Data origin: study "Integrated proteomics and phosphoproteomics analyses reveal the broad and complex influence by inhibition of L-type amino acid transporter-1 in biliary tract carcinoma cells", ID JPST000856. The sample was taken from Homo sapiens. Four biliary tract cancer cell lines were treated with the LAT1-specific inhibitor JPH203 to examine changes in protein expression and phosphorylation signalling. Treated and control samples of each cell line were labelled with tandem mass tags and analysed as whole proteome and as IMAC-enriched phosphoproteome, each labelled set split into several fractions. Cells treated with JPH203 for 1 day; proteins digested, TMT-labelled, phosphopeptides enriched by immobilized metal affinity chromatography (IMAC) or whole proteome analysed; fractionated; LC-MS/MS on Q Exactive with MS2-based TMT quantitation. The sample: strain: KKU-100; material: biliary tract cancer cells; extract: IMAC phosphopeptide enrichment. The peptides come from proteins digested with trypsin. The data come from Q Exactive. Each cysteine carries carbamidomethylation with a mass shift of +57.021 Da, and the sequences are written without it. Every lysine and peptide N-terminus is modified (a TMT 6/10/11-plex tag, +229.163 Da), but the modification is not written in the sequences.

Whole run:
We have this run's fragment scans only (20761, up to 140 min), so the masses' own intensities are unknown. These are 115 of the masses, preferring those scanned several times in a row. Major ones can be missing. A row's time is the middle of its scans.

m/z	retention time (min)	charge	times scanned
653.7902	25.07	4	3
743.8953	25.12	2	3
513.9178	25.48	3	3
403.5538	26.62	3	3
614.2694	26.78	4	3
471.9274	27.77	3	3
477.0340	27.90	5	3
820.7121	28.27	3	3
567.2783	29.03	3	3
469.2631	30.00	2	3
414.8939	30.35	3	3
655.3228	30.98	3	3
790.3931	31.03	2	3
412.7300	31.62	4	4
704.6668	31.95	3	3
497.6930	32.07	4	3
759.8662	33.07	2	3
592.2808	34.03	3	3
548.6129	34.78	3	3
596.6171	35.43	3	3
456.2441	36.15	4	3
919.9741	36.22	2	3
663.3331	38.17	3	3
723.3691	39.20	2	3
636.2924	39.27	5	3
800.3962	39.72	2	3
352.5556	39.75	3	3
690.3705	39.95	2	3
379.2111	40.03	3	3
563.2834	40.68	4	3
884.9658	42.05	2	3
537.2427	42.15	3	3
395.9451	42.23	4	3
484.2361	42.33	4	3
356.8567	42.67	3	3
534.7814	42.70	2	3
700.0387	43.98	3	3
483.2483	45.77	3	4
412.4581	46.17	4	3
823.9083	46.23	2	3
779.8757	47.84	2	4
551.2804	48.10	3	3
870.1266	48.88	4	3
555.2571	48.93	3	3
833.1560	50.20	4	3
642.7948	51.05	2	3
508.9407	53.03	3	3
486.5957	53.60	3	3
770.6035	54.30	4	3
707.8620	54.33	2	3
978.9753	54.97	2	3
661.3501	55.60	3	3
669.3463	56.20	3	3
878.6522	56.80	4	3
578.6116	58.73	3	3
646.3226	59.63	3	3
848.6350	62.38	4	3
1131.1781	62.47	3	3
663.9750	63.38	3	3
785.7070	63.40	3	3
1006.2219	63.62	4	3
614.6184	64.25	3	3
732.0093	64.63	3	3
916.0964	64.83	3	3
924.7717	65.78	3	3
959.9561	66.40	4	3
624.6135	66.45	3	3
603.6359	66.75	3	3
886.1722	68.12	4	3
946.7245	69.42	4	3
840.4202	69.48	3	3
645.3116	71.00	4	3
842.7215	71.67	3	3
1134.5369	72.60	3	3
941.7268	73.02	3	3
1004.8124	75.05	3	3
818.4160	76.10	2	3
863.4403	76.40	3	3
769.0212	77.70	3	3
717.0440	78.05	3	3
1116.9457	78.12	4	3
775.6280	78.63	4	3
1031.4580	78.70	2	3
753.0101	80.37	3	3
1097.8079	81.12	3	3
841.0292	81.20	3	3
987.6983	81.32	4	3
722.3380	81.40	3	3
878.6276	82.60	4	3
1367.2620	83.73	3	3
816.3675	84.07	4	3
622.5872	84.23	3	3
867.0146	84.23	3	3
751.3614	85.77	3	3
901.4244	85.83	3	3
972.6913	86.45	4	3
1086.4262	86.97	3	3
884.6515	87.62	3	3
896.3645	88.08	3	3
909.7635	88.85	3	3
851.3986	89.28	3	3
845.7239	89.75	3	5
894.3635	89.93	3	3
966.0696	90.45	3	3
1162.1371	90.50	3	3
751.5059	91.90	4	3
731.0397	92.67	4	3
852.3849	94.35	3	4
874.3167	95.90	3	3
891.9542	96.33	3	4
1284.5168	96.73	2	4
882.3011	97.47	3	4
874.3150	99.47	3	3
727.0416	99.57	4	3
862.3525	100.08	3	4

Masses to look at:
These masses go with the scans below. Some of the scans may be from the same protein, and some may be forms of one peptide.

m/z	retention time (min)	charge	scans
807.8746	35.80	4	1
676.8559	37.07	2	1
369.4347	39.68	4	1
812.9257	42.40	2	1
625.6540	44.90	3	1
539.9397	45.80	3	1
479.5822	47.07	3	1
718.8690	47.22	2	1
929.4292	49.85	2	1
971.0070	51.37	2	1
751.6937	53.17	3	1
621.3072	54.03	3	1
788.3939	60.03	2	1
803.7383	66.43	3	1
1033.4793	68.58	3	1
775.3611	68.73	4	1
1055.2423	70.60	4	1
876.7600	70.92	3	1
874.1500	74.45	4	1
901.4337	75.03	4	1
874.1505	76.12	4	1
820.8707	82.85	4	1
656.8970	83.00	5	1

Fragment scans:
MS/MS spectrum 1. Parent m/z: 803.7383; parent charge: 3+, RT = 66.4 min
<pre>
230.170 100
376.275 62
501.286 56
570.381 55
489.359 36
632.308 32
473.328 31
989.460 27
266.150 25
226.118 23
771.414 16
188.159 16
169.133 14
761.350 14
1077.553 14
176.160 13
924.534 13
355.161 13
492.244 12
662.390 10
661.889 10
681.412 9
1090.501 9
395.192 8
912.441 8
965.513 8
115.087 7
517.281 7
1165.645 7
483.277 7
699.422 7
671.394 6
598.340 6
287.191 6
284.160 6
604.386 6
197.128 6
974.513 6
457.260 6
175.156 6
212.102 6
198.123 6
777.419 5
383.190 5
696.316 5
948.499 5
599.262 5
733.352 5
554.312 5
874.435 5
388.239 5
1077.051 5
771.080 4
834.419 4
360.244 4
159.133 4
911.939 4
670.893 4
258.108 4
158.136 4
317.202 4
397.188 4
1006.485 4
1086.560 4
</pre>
Top candidate: GTEDELDKYS(ph)EDLK, probability 99%
Labelled peaks: 230.170 [whole tag]; 287.191 [b1]; 360.244 [a2]; 376.275 [y1]; 388.239 [b2]; 489.359 [y2]; 517.281 [b3]; 604.386 [y3]; 632.308 [b4]; 661.889 [y7-H3PO4^2]; 662.390 [y7-H3PO4^2+i]; 733.352 [a5]; 761.350 [b5]; 771.080 [precursor-H3PO4^3]; 874.435 [b6]; 911.939 [b12-H3PO4^2]; 912.441 [b12-H3PO4^2+i]; 965.513 [y6-H3PO4]; 989.460 [b7]

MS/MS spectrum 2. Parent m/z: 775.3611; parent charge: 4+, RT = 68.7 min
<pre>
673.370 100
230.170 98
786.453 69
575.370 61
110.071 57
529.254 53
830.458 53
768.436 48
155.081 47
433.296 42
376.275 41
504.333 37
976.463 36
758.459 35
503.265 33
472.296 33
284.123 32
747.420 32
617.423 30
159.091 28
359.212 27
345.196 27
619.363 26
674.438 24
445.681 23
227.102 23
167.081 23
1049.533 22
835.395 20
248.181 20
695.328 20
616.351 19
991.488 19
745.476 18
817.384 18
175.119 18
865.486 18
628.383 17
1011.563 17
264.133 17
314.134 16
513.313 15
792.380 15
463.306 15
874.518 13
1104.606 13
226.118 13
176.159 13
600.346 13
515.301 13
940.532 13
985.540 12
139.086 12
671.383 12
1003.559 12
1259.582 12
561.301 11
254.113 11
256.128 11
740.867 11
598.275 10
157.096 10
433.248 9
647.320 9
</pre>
Top candidate: SGELGLPGAPESSTASAPGEPSPPS(ph)PPCR, probability 90%
Labelled peaks: 175.119 [y1]; 226.118 [PGA internal]; 230.170 [whole tag]; 256.128 [SAP internal]; 284.123 [PGE internal]; 314.134 [PES internal]; 445.681 [y7^2]; 503.265 [b3]; 529.254 [y4]; 598.275 [y5-H3PO4]; 616.351 [b4]; 673.370 [b5]; 695.328 [y6-H3PO4]; 758.459 [a6]; 768.436 [b6-H2O]; 786.453 [b6]; 792.380 [y7-H3PO4]; 940.532 [b8]; 976.463 [y9-H3PO4]; 1011.563 [b9]; 1259.582 [y12-H3PO4]

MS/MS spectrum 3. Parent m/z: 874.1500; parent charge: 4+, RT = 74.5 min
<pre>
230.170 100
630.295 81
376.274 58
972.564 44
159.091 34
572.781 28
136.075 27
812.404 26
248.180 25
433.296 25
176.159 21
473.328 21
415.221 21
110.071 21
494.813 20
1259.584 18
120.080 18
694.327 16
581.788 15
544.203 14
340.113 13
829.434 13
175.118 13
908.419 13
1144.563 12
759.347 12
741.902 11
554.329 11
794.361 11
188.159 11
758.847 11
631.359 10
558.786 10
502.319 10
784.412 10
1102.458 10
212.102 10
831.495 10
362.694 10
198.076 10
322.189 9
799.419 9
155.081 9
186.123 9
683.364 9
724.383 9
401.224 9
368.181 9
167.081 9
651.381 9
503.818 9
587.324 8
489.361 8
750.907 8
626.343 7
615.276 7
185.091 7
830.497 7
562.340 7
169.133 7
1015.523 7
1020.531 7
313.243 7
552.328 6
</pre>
Top candidate: GRAEGEWEDQEALDYFS(ph)DKES(ph)GK, probability 50%; or GRAEGEWEDQEALDY(ph)FSDKES(ph)GK, probability 45%
Labelled peaks for the first candidate: 120.080 [imm. F]; 136.075 [imm. Y]; 159.091 [imm. W]; 230.170 [whole tag]; 322.189 [b4^2]; 376.274 [y1]; 415.221 [b6^2]; 433.296 [y2]; 494.813 [y5-H3PO4^2]; 502.319 [y3-H3PO4]; 552.328 [y6-H3PO4^2]; 572.781 [b8^2]; 626.343 [b4-NH3]; 630.295 [b9^2]; 631.359 [y4-H3PO4]; 683.364 [b5-NH3]; 694.327 [b10^2]; 758.847 [b11^2]; 759.347 [b11^2+i]; 794.361 [b12^2]; 812.404 [b6-NH3]; 829.434 [b6]; 908.419 [b14^2]; 1144.563 [b8]; 1259.584 [b9]

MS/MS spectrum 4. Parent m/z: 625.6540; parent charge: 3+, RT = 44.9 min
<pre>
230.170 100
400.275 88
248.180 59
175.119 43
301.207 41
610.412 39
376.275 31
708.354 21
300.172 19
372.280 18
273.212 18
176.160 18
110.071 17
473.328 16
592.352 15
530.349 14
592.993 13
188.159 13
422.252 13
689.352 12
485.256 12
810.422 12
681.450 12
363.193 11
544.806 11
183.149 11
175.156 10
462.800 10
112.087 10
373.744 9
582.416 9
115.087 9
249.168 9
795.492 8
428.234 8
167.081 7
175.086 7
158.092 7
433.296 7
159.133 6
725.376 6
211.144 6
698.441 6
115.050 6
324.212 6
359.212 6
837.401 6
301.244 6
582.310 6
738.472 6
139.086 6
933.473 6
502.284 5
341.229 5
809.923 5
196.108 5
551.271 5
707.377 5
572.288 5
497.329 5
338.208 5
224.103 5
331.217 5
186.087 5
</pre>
Top candidate: AVPLAGGQEGS(ph)PGGGRR, probability 99%
Labelled peaks: 112.087 [imm. R-NH3]; 115.050 [GG internal]; 158.092 [y1-NH3]; 175.119 [y1]; 183.149 [PL-CO internal]; 186.087 [GQ internal]; 211.144 [PL internal]; 230.170 [whole tag]; 273.212 [a1]; 300.172 [y6^2]; 301.207 [b1]; 331.217 [y2]; 363.193 [y8-H3PO4^2]; 372.280 [a2]; 400.275 [b2]; 428.234 [y4-NH3]; 485.256 [y5-NH3]; 497.329 [b3]; 502.284 [y5]; 582.310 [y6-NH3]; 582.416 [a4]; 592.993 [precursor-H3PO4^3]; 610.412 [b4]; 681.450 [b5]; 689.352 [y15-H3PO4^2]; 725.376 [y8-H3PO4]; 738.472 [b6]; 795.492 [b7]

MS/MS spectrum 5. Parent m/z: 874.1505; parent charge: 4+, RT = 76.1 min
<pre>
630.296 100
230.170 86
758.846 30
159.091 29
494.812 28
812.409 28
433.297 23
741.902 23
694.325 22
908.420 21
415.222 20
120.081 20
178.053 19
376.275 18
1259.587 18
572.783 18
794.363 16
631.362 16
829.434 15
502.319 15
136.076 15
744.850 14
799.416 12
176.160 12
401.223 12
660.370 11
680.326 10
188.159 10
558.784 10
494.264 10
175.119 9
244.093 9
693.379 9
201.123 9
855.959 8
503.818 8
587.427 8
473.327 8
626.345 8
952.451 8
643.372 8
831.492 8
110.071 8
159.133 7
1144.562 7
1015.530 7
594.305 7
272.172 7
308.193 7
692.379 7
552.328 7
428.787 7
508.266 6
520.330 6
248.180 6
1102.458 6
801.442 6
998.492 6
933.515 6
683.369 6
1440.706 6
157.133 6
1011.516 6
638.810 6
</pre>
Top candidate: GRAEGEWEDQEALDYFS(ph)DKES(ph)GK, probability 50%; or GRAEGEWEDQEALDY(ph)FSDKES(ph)GK, probability 40%; or GRAEGEWEDQEALDY(ph)FS(ph)DKESGK, probability 5%
Labelled peaks for the first candidate: 120.081 [imm. F]; 136.076 [imm. Y]; 159.091 [imm. W]; 230.170 [whole tag]; 244.093 [DQ internal]; 376.275 [y1]; 415.222 [b6^2]; 433.297 [y2]; 494.812 [y5-H3PO4^2]; 502.319 [y3-H3PO4]; 508.266 [b7^2]; 552.328 [y6-H3PO4^2]; 572.783 [b8^2]; 626.345 [b4-NH3]; 630.296 [b9^2]; 631.362 [y4-H3PO4]; 643.372 [b4]; 683.369 [b5-NH3]; 694.325 [b10^2]; 758.846 [b11^2]; 794.363 [b12^2]; 801.442 [a6]; 812.409 [b6-NH3]; 829.434 [b6]; 908.420 [b14^2]; 998.492 [b7-NH3]; 1144.562 [b8]; 1259.587 [b9]

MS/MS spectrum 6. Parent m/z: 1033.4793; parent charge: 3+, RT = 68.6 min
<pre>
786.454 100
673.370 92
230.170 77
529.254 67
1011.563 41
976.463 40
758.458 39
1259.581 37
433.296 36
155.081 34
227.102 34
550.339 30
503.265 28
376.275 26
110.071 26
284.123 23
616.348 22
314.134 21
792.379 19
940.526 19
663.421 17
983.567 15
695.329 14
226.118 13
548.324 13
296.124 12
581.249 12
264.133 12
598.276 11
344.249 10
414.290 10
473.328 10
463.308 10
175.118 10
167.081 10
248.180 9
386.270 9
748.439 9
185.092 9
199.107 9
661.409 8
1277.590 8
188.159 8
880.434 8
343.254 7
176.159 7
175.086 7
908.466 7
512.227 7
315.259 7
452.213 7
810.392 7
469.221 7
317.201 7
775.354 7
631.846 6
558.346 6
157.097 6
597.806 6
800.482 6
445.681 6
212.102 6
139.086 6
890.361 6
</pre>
Same neutral mass as scan 2, at another charge and at about the same time. The peaks in common include scan 2's b4, b5, b6, b8, b9, y1, y4 and y7^2.
Top candidate: SGELGLPGAPESSTASAPGEPSPPS(ph)PPCR, probability 99%
Labelled peaks: 155.081 [PG internal]; 157.097 [PS-CO internal]; 167.081 [PS-H2O internal]; 175.118 [y1]; 185.092 [PS internal]; 199.107 [PE-CO internal]; 226.118 [PGA internal]; 227.102 [PE internal]; 230.170 [whole tag]; 284.123 [PGE internal]; 296.124 [PES-H2O internal]; 314.134 [PES internal]; 317.201 [b1]; 445.681 [y7^2]; 452.213 [PGAPE internal]; 503.265 [b3]; 512.227 [y4-NH3]; 529.254 [y4]; 598.276 [y5-H3PO4]; 616.348 [b4]; 673.370 [b5]; 695.329 [y6-H3PO4]; 758.458 [a6]; 786.454 [b6]; 792.379 [y7-H3PO4]; 890.361 [y7]; 940.526 [b8]; 976.463 [y9-H3PO4]; 983.567 [a9]; 1011.563 [b9]; 1259.581 [y12-H3PO4]

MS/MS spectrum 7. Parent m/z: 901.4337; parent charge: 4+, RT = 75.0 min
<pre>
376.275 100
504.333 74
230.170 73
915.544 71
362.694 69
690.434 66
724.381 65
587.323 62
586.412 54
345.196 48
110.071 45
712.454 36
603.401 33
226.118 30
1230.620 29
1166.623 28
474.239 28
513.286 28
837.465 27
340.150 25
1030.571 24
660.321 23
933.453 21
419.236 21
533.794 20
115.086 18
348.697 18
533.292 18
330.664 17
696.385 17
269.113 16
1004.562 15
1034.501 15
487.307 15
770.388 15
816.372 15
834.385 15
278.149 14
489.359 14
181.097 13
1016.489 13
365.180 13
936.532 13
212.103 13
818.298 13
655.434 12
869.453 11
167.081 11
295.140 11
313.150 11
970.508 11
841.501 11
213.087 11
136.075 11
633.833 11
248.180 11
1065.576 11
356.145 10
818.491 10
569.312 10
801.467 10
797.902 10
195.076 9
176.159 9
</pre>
Top candidate: DPAM(ox)SSVTLT(ph)PPTS(ph)PEEVQTVDPQSVQK, probability 65%; or DPAM(ox)SSVTLT(ph)PPT(ph)SPEEVQTVDPQSVQK, probability 10%; or DPAM(ox)SSVTLT(ph)PPTSPEEVQT(ph)VDPQSVQK, probability 10%
Labelled peaks for the first candidate: 230.170 [whole tag]; 295.140 [PQS-H2O internal]; 313.150 [PQS internal]; 345.196 [b1]; 356.145 [PEE internal]; 376.275 [y1]; 487.307 [y2-NH3]; 504.333 [y2]; 513.286 [b3]; 603.401 [y3]; 660.321 [b4]; 690.434 [y4]; 770.388 [b6-CH4SO]; 801.467 [y5-NH3]; 816.372 [b6-H2O]; 818.491 [y5]; 834.385 [b6]; 869.453 [b7-CH4SO]; 915.544 [y6]; 933.453 [b7]; 970.508 [b8-CH4SO]; 1016.489 [b8-H2O]; 1030.571 [y7]; 1034.501 [b8]; 1230.620 [b10-H3PO4]

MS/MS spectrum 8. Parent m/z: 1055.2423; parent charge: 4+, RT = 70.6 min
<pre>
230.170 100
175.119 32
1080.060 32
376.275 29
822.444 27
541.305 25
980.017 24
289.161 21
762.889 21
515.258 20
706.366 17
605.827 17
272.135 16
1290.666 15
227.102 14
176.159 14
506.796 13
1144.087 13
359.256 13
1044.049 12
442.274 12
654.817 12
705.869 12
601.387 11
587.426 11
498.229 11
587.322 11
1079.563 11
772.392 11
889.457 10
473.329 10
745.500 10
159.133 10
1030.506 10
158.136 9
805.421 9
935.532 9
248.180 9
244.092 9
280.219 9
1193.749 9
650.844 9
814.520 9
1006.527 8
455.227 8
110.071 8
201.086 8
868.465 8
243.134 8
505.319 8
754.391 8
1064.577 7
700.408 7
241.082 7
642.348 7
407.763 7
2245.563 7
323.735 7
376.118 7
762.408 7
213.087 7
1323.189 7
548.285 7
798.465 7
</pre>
Top candidate: KSAS(ph)S(ph)ES(ph)EAENLEAQPQSTVRPEEIPPIPENR, probability 85%; or KS(ph)ASS(ph)ES(ph)EAENLEAQPQSTVRPEEIPPIPENR, probability 5%
Labelled peaks for the first candidate: 175.119 [y1]; 230.170 [whole tag]; 272.135 [y2-NH3]; 289.161 [y2]; 407.763 [b4-H3PO4^2]; 498.229 [y4-NH3]; 515.258 [y4]; 587.426 [b1]; 745.500 [b3]; 805.421 [y7-NH3]; 814.520 [b4-H3PO4]; 822.444 [y7]; 935.532 [y8]; 980.017 [y17^2]; 1044.049 [y18^2]; 1064.577 [y9]; 1079.563 [y19^2]; 1144.087 [y20^2]; 1290.666 [y11]

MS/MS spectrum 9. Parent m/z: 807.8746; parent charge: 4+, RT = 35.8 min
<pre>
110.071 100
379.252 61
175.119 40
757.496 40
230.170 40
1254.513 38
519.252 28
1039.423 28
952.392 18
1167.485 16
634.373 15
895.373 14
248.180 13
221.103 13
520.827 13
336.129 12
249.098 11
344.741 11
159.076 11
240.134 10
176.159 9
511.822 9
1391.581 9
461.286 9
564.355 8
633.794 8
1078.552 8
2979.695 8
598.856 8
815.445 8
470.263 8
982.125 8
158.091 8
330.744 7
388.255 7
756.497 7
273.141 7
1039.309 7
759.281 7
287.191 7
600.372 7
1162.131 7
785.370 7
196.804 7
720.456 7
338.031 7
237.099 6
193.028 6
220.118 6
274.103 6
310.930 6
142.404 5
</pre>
Top candidate: TKS(ph)PPASSAASADQHSQSGSSSDNTER, probability 95%
Labelled peaks: 110.071 [imm. H]; 158.091 [y1-NH3]; 159.076 [AS internal]; 175.119 [y1]; 230.170 [whole tag]; 274.103 [SAD internal]; 344.741 [b2^2]; 379.252 [b3-H3PO4^2]; 511.822 [b6-H3PO4^2]; 519.252 [y4]; 598.856 [b8-H3PO4^2]; 634.373 [b9-H3PO4^2]; 757.496 [b3-H3PO4]; 895.373 [y8]; 952.392 [y9]; 1039.423 [y10]; 1167.485 [y11]; 1254.513 [y12]; 1391.581 [y13]

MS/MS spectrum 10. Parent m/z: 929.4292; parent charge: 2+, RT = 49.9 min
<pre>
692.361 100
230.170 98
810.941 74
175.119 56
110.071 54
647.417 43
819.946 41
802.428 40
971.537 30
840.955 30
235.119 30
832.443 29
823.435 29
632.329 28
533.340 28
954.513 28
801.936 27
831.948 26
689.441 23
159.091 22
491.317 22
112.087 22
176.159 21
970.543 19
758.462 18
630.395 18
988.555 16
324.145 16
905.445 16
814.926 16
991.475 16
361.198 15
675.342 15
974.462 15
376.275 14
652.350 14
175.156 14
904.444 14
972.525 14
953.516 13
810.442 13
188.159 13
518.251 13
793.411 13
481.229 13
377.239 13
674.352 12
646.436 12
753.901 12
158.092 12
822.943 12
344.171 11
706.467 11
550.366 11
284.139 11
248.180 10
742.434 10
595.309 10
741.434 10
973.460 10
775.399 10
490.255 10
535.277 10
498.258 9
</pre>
Top candidate: FRRS(ph)ET(ph)PPHWR, probability 99%
Labelled peaks: 110.071 [imm. H]; 112.087 [imm. R-NH3]; 158.092 [y1-NH3]; 159.091 [imm. W]; 175.119 [y1]; 230.170 [whole tag]; 344.171 [y2-NH3]; 361.198 [y2]; 377.239 [b1]; 481.229 [y3-NH3]; 498.258 [y3]; 518.251 [PPHW internal]; 533.340 [b2]; 595.309 [y4]; 675.342 [y5-NH3]; 689.441 [b3]; 692.361 [y5]; 758.462 [b4-H3PO4]; 775.399 [y6-H3PO4]; 904.444 [y7-H3PO4]

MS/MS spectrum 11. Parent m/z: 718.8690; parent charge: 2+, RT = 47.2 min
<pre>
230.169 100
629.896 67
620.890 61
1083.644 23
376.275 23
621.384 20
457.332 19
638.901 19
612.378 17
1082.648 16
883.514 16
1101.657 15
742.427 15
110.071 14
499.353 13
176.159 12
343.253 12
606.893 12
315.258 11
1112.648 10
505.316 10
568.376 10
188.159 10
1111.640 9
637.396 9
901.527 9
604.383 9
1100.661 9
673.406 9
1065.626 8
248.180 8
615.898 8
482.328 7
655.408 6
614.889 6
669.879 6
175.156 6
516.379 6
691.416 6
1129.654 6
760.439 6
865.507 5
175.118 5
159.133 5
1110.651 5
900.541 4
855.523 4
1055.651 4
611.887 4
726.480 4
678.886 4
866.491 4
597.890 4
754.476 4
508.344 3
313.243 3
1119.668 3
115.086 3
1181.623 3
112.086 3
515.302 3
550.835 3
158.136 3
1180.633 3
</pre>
Top candidate: IRS(ph)S(ph)VEK, probability 90%
Labelled peaks: 112.086 [imm. R-NH3]; 230.169 [whole tag]; 315.258 [a1]; 343.253 [b1]; 376.275 [y1]; 482.328 [b2-NH3]; 499.353 [b2]; 505.316 [y2]; 568.376 [b3-H3PO4]; 604.383 [y3]; 669.879 [precursor-H3PO4^2]; 673.406 [y4-H3PO4]

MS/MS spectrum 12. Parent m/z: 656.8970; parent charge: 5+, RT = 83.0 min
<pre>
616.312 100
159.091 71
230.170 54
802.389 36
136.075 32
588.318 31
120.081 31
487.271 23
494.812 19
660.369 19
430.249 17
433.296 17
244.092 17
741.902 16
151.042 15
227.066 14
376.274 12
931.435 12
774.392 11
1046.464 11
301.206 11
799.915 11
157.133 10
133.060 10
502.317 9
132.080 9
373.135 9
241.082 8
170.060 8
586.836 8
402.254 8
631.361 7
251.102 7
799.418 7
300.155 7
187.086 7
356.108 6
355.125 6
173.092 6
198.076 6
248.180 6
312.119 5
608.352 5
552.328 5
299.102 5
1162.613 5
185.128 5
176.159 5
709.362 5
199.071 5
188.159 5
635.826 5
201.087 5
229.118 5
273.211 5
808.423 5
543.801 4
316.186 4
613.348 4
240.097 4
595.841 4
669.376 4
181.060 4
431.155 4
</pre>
Top candidate: AEGEWEDQEALDYFS(ph)DKES(ph)GK, probability 55%; or AEGEWEDQEALDY(ph)FSDKES(ph)GK, probability 40%
Labelled peaks for the first candidate: 120.081 [imm. F]; 136.075 [imm. Y]; 157.133 [AL-CO internal]; 159.091 [imm. W]; 173.092 [EA-CO internal]; 185.128 [AL internal]; 201.087 [EA internal]; 229.118 [LD internal]; 230.170 [whole tag]; 244.092 [DQ internal]; 273.211 [a1]; 300.155 [ALD internal]; 301.206 [b1]; 316.186 [y4-H3PO4^2]; 355.125 [EDQ-H2O internal]; 373.135 [EDQ internal]; 376.274 [y1]; 402.254 [a2]; 430.249 [b2]; 431.155 [WED internal]; 433.296 [y2]; 487.271 [b3]; 494.812 [y5-H3PO4^2]; 502.317 [y3-H3PO4]; 543.801 [y5^2]; 552.328 [y6-H3PO4^2]; 588.318 [a4]; 616.312 [b4]; 631.361 [y4-H3PO4]; 635.826 [y7-H3PO4^2]; 709.362 [y8-H3PO4^2]; 774.392 [a5]; 802.389 [b5]; 931.435 [b6]; 1046.464 [b7]

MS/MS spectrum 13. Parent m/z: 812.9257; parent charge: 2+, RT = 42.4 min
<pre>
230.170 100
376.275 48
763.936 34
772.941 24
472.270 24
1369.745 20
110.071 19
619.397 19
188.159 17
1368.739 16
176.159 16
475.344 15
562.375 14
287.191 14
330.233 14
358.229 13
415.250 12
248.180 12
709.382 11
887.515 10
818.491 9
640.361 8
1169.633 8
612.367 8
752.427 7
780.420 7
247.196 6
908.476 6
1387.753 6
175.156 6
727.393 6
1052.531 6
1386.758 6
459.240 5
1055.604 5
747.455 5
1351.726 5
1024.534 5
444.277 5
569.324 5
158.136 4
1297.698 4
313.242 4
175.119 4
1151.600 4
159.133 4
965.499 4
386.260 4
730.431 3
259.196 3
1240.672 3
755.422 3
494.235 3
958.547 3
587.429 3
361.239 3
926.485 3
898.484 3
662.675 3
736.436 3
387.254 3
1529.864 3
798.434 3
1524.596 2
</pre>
Top candidate: GAGGPAS(ph)AQGSVK, probability 99%
Labelled peaks: 230.170 [whole tag]; 259.196 [a1]; 287.191 [b1]; 330.233 [a2]; 358.229 [b2]; 376.275 [y1]; 387.254 [a3]; 415.250 [b3]; 444.277 [a4]; 472.270 [b4]; 475.344 [y2]; 562.375 [y3]; 569.324 [b5]; 612.367 [a6]; 619.397 [y4]; 640.361 [b6]; 709.382 [b7-H3PO4]; 730.431 [y5-NH3]; 747.455 [y5]; 763.936 [precursor-H3PO4^2]; 780.420 [b8-H3PO4]; 818.491 [y6]; 887.515 [y7-H3PO4]; 908.476 [b9-H3PO4]; 958.547 [y8-H3PO4]; 965.499 [b10-H3PO4]; 1052.531 [b11-H3PO4]; 1055.604 [y9-H3PO4]; 1151.600 [b12-H3PO4]; 1240.672 [y12-H3PO4]

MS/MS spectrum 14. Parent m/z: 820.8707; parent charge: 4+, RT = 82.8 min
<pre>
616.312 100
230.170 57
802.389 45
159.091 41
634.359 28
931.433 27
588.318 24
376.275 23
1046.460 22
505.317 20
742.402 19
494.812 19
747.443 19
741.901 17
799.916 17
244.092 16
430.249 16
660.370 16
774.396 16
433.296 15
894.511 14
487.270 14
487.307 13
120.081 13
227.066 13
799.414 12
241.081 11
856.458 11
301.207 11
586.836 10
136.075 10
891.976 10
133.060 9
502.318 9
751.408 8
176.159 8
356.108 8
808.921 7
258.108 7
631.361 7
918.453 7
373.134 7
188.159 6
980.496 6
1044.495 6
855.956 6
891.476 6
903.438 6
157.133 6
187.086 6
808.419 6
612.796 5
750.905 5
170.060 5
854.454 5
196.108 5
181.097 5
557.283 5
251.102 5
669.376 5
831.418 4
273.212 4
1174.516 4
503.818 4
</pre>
Top candidate: AEGEWEDQEALDY(ph)FSDKES(ph)GK, probability 80%; or AEGEWEDQEALDYFS(ph)DKES(ph)GK, probability 15%; or AEGEWEDQEALDY(ph)FS(ph)DKESGK, probability 5%
Labelled peaks for the first candidate: 120.081 [imm. F]; 136.075 [imm. Y]; 159.091 [imm. W]; 230.170 [whole tag]; 244.092 [DQ internal]; 258.108 [QE internal]; 273.212 [a1]; 301.207 [b1]; 373.134 [EDQ internal]; 376.275 [y1]; 430.249 [b2]; 433.296 [y2]; 487.270 [b3]; 487.307 [KE internal]; 494.812 [y5-H3PO4^2]; 502.318 [y3-H3PO4]; 588.318 [a4]; 616.312 [b4]; 631.361 [y4-H3PO4]; 669.376 [y8-H3PO4^2]; 774.396 [a5]; 802.389 [b5]; 903.438 [a6]; 931.433 [b6]; 1046.460 [b7]; 1174.516 [b8]

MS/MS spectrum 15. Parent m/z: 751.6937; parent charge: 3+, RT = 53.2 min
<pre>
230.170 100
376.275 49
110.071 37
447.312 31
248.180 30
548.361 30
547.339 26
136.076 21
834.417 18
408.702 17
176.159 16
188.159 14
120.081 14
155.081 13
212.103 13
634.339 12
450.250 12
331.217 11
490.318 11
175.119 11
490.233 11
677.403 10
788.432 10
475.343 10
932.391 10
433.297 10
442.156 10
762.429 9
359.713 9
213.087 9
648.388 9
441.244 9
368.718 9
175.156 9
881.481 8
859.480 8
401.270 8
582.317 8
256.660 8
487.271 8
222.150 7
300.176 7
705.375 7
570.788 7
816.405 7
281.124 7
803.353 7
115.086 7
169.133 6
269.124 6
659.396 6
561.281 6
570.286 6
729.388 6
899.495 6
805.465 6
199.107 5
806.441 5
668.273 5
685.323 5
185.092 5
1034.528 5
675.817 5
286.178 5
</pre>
Top candidate: GRS(ph)SFYPDGGDQETAK, probability 75%; or GRSS(ph)FYPDGGDQETAK, probability 25%
Labelled peaks for the first candidate: 120.081 [imm. F]; 136.076 [imm. Y]; 222.150 [b2^2]; 230.170 [whole tag]; 256.660 [b3-H3PO4^2]; 300.176 [b4-H3PO4^2]; 376.275 [y1]; 442.156 [PDGGD internal]; 447.312 [y2]; 548.361 [y3]; 561.281 [b8-H3PO4^2]; 659.396 [y4-H2O]; 675.817 [b11-H3PO4^2]; 677.403 [y4]; 788.432 [y5-NH3]; 805.465 [y5]; 1034.528 [y8]

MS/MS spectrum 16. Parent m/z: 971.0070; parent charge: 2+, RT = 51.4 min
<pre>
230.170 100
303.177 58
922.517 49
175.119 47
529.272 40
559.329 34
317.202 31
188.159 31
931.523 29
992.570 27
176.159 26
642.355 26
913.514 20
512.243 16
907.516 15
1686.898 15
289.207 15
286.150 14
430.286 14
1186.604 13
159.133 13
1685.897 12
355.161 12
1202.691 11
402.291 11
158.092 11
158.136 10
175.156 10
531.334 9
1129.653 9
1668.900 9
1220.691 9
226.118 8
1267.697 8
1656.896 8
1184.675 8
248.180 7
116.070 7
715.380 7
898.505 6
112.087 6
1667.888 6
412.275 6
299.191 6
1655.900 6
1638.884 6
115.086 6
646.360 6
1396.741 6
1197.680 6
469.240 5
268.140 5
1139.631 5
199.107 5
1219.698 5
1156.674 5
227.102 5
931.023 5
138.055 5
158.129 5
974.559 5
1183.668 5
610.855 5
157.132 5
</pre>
Top candidate: SLESS(ph)KEIPEQR, probability 98%
Labelled peaks: 112.087 [imm. R-NH3]; 158.092 [y1-NH3]; 175.119 [y1]; 230.170 [whole tag]; 286.150 [y2-NH3]; 289.207 [a1]; 303.177 [y2]; 317.202 [b1]; 355.161 [PEQ internal]; 402.291 [a2]; 412.275 [b2-H2O]; 430.286 [b2]; 512.243 [y4-NH3]; 529.272 [y4]; 531.334 [a3]; 559.329 [b3]; 642.355 [y5]; 646.360 [b4]; 715.380 [b5-H3PO4]; 1197.680 [y8-H3PO4]

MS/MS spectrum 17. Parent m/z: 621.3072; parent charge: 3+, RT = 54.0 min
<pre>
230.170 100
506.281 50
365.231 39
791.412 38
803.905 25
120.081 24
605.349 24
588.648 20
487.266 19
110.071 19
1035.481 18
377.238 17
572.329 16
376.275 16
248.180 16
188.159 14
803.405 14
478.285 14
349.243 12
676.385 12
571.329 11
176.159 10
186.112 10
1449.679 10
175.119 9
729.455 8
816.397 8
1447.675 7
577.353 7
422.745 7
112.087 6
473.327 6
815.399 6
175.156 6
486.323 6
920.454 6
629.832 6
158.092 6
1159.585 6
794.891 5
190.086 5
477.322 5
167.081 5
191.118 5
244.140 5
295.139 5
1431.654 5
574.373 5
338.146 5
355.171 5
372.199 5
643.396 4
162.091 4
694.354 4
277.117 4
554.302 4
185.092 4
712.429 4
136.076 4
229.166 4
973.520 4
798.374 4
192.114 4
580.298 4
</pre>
Top candidate: FEVADEDKQS(ph)R, probability 99%
Labelled peaks: 112.087 [imm. R-NH3]; 120.081 [imm. F]; 158.092 [y1-NH3]; 175.119 [y1]; 230.170 [whole tag]; 244.140 [y2-H3PO4]; 349.243 [a1]; 365.231 [y4-H3PO4^2]; 372.199 [y3-H3PO4]; 377.238 [b1]; 422.745 [y5-H3PO4^2]; 478.285 [a2]; 486.323 [KQ internal]; 487.266 [y6-H3PO4^2]; 506.281 [b2]; 577.353 [a3]; 580.298 [y8-H3PO4^2]; 588.648 [precursor-H3PO4^3]; 605.349 [b3]; 629.832 [y9-H3PO4^2]; 676.385 [b4]; 694.354 [y10-H3PO4^2]; 729.455 [y4-H3PO4]; 791.412 [b5]; 920.454 [b6]; 973.520 [y6-H3PO4]; 1035.481 [b7]; 1159.585 [y8-H3PO4]

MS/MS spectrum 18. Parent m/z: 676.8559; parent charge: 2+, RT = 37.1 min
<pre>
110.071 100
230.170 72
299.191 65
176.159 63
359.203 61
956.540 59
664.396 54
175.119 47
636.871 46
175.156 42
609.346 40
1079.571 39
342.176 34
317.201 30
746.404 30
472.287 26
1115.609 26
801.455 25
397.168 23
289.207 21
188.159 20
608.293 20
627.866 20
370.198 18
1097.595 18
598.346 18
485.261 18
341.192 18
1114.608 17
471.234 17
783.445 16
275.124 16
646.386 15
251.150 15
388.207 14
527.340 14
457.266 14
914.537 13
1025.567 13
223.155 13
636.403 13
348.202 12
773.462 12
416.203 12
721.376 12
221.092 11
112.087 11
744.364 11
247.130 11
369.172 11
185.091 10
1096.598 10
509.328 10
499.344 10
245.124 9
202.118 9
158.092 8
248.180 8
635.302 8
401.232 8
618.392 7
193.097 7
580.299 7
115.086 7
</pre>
Top candidate: S(ph)PIHHIPSR, probability 99%
Labelled peaks: 110.071 [imm. H]; 112.087 [imm. R-NH3]; 158.092 [y1-NH3]; 175.119 [y1]; 230.170 [whole tag]; 245.124 [y2-NH3]; 341.192 [y3-H2O]; 342.176 [y3-NH3]; 348.202 [PIH internal]; 359.203 [y3]; 369.172 [a1]; 388.207 [IHH internal]; 397.168 [b1]; 472.287 [y4]; 485.261 [PIHH internal]; 509.328 [b3-H3PO4]; 598.346 [PIHHI internal]; 609.346 [y5]; 627.866 [precursor-H3PO4^2]; 646.386 [b4-H3PO4]; 744.364 [b4]; 746.404 [y6]; 783.445 [b5-H3PO4]; 956.540 [y8]

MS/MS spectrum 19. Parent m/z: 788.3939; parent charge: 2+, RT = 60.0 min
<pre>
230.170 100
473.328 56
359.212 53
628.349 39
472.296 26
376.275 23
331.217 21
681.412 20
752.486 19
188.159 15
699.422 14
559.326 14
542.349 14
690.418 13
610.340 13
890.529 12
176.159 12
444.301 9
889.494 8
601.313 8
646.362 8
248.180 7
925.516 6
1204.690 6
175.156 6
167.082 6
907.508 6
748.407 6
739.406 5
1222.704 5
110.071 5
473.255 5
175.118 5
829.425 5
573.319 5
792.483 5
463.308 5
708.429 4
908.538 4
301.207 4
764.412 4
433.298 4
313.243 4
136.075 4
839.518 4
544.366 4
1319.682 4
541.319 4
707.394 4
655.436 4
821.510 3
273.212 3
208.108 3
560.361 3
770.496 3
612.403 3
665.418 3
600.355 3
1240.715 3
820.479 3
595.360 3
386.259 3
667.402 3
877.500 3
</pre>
Top candidate: ELSS(ph)PIS(ph)PK, probability 90%; or ELS(ph)SPIS(ph)PK, probability 5%
Labelled peaks for the first candidate: 230.170 [whole tag]; 331.217 [a1]; 359.212 [b1]; 376.275 [y1]; 444.301 [a2]; 472.296 [b2]; 473.328 [y2]; 541.319 [b3-H2O]; 542.349 [y3-H3PO4]; 559.326 [b3]; 628.349 [b4-H3PO4]; 655.436 [y4-H3PO4]; 739.406 [precursor-H3PO4^2]; 752.486 [y5-H3PO4]

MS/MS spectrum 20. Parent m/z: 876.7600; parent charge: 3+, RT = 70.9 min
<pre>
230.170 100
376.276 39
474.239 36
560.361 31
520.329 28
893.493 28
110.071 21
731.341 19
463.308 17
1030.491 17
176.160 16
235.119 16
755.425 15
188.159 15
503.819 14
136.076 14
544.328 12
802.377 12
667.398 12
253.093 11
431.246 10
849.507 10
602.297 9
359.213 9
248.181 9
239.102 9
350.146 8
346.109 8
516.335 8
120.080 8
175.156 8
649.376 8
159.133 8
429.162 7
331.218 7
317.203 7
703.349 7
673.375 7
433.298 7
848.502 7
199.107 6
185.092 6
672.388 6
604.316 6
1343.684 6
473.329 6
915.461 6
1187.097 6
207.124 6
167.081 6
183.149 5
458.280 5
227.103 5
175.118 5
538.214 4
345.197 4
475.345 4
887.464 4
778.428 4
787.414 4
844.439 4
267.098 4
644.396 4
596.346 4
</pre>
Top candidate: EDQEALDYFS(ph)DKESGK, probability 65%; or EDQEALDY(ph)FSDKESGK, probability 35%
Labelled peaks for the first candidate: 120.080 [imm. F]; 136.076 [imm. Y]; 230.170 [whole tag]; 331.218 [a1]; 359.213 [b1]; 376.276 [y1]; 433.298 [y2]; 474.239 [b2]; 503.819 [y5^2]; 520.329 [y3]; 602.297 [b3]; 649.376 [y4]; 703.349 [a4]; 731.341 [b4]; 802.377 [b5]; 887.464 [a6]; 915.461 [b6]; 1030.491 [b7]

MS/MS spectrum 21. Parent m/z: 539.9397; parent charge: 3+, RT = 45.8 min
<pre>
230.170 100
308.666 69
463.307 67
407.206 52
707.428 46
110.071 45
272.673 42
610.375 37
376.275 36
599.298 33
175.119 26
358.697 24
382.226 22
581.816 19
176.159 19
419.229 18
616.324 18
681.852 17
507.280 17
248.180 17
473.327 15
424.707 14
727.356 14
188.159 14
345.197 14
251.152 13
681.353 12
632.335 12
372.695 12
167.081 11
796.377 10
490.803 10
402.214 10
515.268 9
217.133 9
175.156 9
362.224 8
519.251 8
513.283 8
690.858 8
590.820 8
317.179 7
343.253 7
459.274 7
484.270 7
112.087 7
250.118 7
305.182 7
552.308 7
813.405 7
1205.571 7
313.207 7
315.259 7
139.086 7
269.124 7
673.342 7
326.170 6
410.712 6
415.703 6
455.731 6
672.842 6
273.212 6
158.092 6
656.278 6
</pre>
Top candidate: DRDQS(ph)PFSK, probability 99%
Labelled peaks: 112.087 [imm. R-NH3]; 230.170 [whole tag]; 251.152 [b2^2]; 308.666 [b3^2]; 345.197 [b1]; 372.695 [b4^2]; 376.275 [y1]; 407.206 [b5-H3PO4^2]; 455.731 [b6-H3PO4^2]; 463.307 [y2]; 484.270 [b2-NH3]; 507.280 [precursor-H3PO4^3]; 599.298 [b3-NH3]; 610.375 [y3]; 616.324 [b3]; 707.428 [y4]; 727.356 [b4-NH3]; 813.405 [b5-H3PO4]

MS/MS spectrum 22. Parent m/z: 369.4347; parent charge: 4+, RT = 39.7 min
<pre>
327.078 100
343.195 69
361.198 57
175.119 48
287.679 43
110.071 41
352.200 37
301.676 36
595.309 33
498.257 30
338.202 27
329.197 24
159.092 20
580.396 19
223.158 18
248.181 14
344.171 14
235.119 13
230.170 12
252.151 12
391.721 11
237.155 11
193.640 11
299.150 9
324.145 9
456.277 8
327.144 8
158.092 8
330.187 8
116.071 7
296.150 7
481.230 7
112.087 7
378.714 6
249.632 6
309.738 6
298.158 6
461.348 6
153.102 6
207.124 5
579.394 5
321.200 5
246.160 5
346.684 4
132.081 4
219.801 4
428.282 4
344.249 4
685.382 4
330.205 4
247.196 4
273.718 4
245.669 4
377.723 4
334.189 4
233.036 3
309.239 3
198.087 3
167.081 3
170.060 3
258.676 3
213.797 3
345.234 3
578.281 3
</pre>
Relative to scan 10, the neutral mass is about 383.13 Da lighter. Recurring here: that scan's y1, y2, y3 and y4.
Top candidate: RSET(ph)PPHWR, probability 99%
Labelled peaks: 110.071 [imm. H]; 112.087 [imm. R-NH3]; 158.092 [y1-NH3]; 159.092 [imm. W]; 175.119 [y1]; 193.640 [b1^2]; 207.124 [PH-CO internal]; 230.170 [whole tag]; 235.119 [PH internal]; 237.155 [b2^2]; 249.632 [y3^2]; 296.150 [HW-CO internal]; 298.158 [y4^2]; 301.676 [b3^2]; 324.145 [HW internal]; 343.195 [b4-H3PO4^2]; 344.171 [y2-NH3]; 346.684 [y5^2]; 361.198 [y2]; 391.721 [b5-H3PO4^2]; 456.277 [b2-NH3]; 481.230 [y3-NH3]; 498.257 [y3]; 578.281 [y4-NH3]; 595.309 [y4]; 685.382 [b4-H3PO4]

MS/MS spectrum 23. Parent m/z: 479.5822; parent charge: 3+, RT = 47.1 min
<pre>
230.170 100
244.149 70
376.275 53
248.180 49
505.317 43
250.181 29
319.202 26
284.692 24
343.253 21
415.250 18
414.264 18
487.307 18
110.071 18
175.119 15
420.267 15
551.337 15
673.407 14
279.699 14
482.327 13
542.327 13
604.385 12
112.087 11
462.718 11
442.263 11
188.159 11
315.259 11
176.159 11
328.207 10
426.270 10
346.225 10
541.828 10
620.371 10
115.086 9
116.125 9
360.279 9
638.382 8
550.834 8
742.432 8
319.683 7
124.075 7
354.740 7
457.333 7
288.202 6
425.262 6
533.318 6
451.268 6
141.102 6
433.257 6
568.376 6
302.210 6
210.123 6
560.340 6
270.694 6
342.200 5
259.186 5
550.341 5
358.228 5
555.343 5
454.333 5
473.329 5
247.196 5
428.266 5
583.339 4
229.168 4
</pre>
The same neutral mass as scan 11, at another charge and at about the same time. Recurring here: that scan's b1, y1, y2 and y3.
Top candidate: IRS(ph)S(ph)VEK, probability 99%
Labelled peaks: 112.087 [imm. R-NH3]; 230.170 [whole tag]; 250.181 [b2^2]; 284.692 [b3-H3PO4^2]; 315.259 [a1]; 343.253 [b1]; 376.275 [y1]; 482.327 [b2-NH3]; 487.307 [y2-H2O]; 505.317 [y2]; 568.376 [b3-H3PO4]; 604.385 [y3]; 673.407 [y4-H3PO4]

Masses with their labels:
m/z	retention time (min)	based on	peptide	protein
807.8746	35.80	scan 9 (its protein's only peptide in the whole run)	TKS(ph)PPASSAASADQHSQSGSSSDNTER	YAF2 (rests on one peptide)
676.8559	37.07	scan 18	S(ph)PIHHIPSR	BCLAF1
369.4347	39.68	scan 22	RSET(ph)PPHWR	PPIG
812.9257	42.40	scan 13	GAGGPAS(ph)AQGSVK	MED13
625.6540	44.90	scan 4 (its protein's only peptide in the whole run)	AVPLAGGQEGS(ph)PGGGRR	RTF1 (rests on one peptide)
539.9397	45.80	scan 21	DRDQS(ph)PFSK	PPIG
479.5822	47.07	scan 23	IRS(ph)S(ph)VEK	PPIG
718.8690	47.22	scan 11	IRS(ph)S(ph)VEK	PPIG
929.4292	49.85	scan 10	FRRS(ph)ET(ph)PPHWR	PPIG
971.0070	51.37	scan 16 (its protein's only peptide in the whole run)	SLESS(ph)KEIPEQR	RSPO3 (rests on one peptide)
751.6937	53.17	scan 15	GRS(ph)SFYPDGGDQETAK (site uncertain)	BCLAF1
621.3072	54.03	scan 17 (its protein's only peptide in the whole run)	FEVADEDKQS(ph)R	TMEM134 (rests on one peptide)
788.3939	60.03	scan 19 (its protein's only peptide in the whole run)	ELSS(ph)PIS(ph)PK (site uncertain)	MAP1A (rests on one peptide)
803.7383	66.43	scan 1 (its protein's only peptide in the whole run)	GTEDELDKYS(ph)EDLK	TPM4 (rests on one peptide)
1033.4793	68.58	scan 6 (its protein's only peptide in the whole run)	SGELGLPGAPESSTASAPGEPSPPS(ph)PPCR	DCAF10 (rests on one peptide)
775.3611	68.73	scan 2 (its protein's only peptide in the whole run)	SGELGLPGAPESSTASAPGEPSPPS(ph)PPCR	DCAF10 (rests on one peptide)
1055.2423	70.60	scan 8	KSAS(ph)S(ph)ES(ph)EAENLEAQPQSTVRPEEIPPIPENR (site uncertain)	PPIG
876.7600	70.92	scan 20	EDQEALDYFS(ph)DKESGK (site uncertain)	BCLAF1
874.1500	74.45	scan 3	GRAEGEWEDQEALDYFS(ph)DKES(ph)GK (site uncertain)	BCLAF1
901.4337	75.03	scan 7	DPAM(ox)SSVTLT(ph)PPTS(ph)PEEVQTVDPQSVQK (site uncertain)	MED13
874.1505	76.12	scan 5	GRAEGEWEDQEALDYFS(ph)DKES(ph)GK (site uncertain)	BCLAF1
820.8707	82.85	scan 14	AEGEWEDQEALDY(ph)FSDKES(ph)GK (site uncertain)	BCLAF1
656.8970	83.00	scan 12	AEGEWEDQEALDYFS(ph)DKES(ph)GK (site uncertain)	BCLAF1

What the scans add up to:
- Scans 3, 5, 12, 14, 15, 18 and 20: 5 peptides of Bcl-2-associated transcription factor 1 (BCLAF1, Q9NYF8). These scans cover residues 290-298, 317-332 and 369-391 of its 920 residues.
- Scans 7 and 13: 2 peptides of Mediator of RNA polymerase II transcription subunit 13 (MED13, Q9UHV7). These scans cover residues 317-344 and 1023-1035 of its 2174 residues.
- Scans 8, 10, 11, 21, 22 and 23: 5 peptides of Peptidyl-prolyl cis-trans isomerase G (PPIG, Q13427). These scans cover residues 253-284, 353-363, 683-691 and 714-720 of its 754 residues.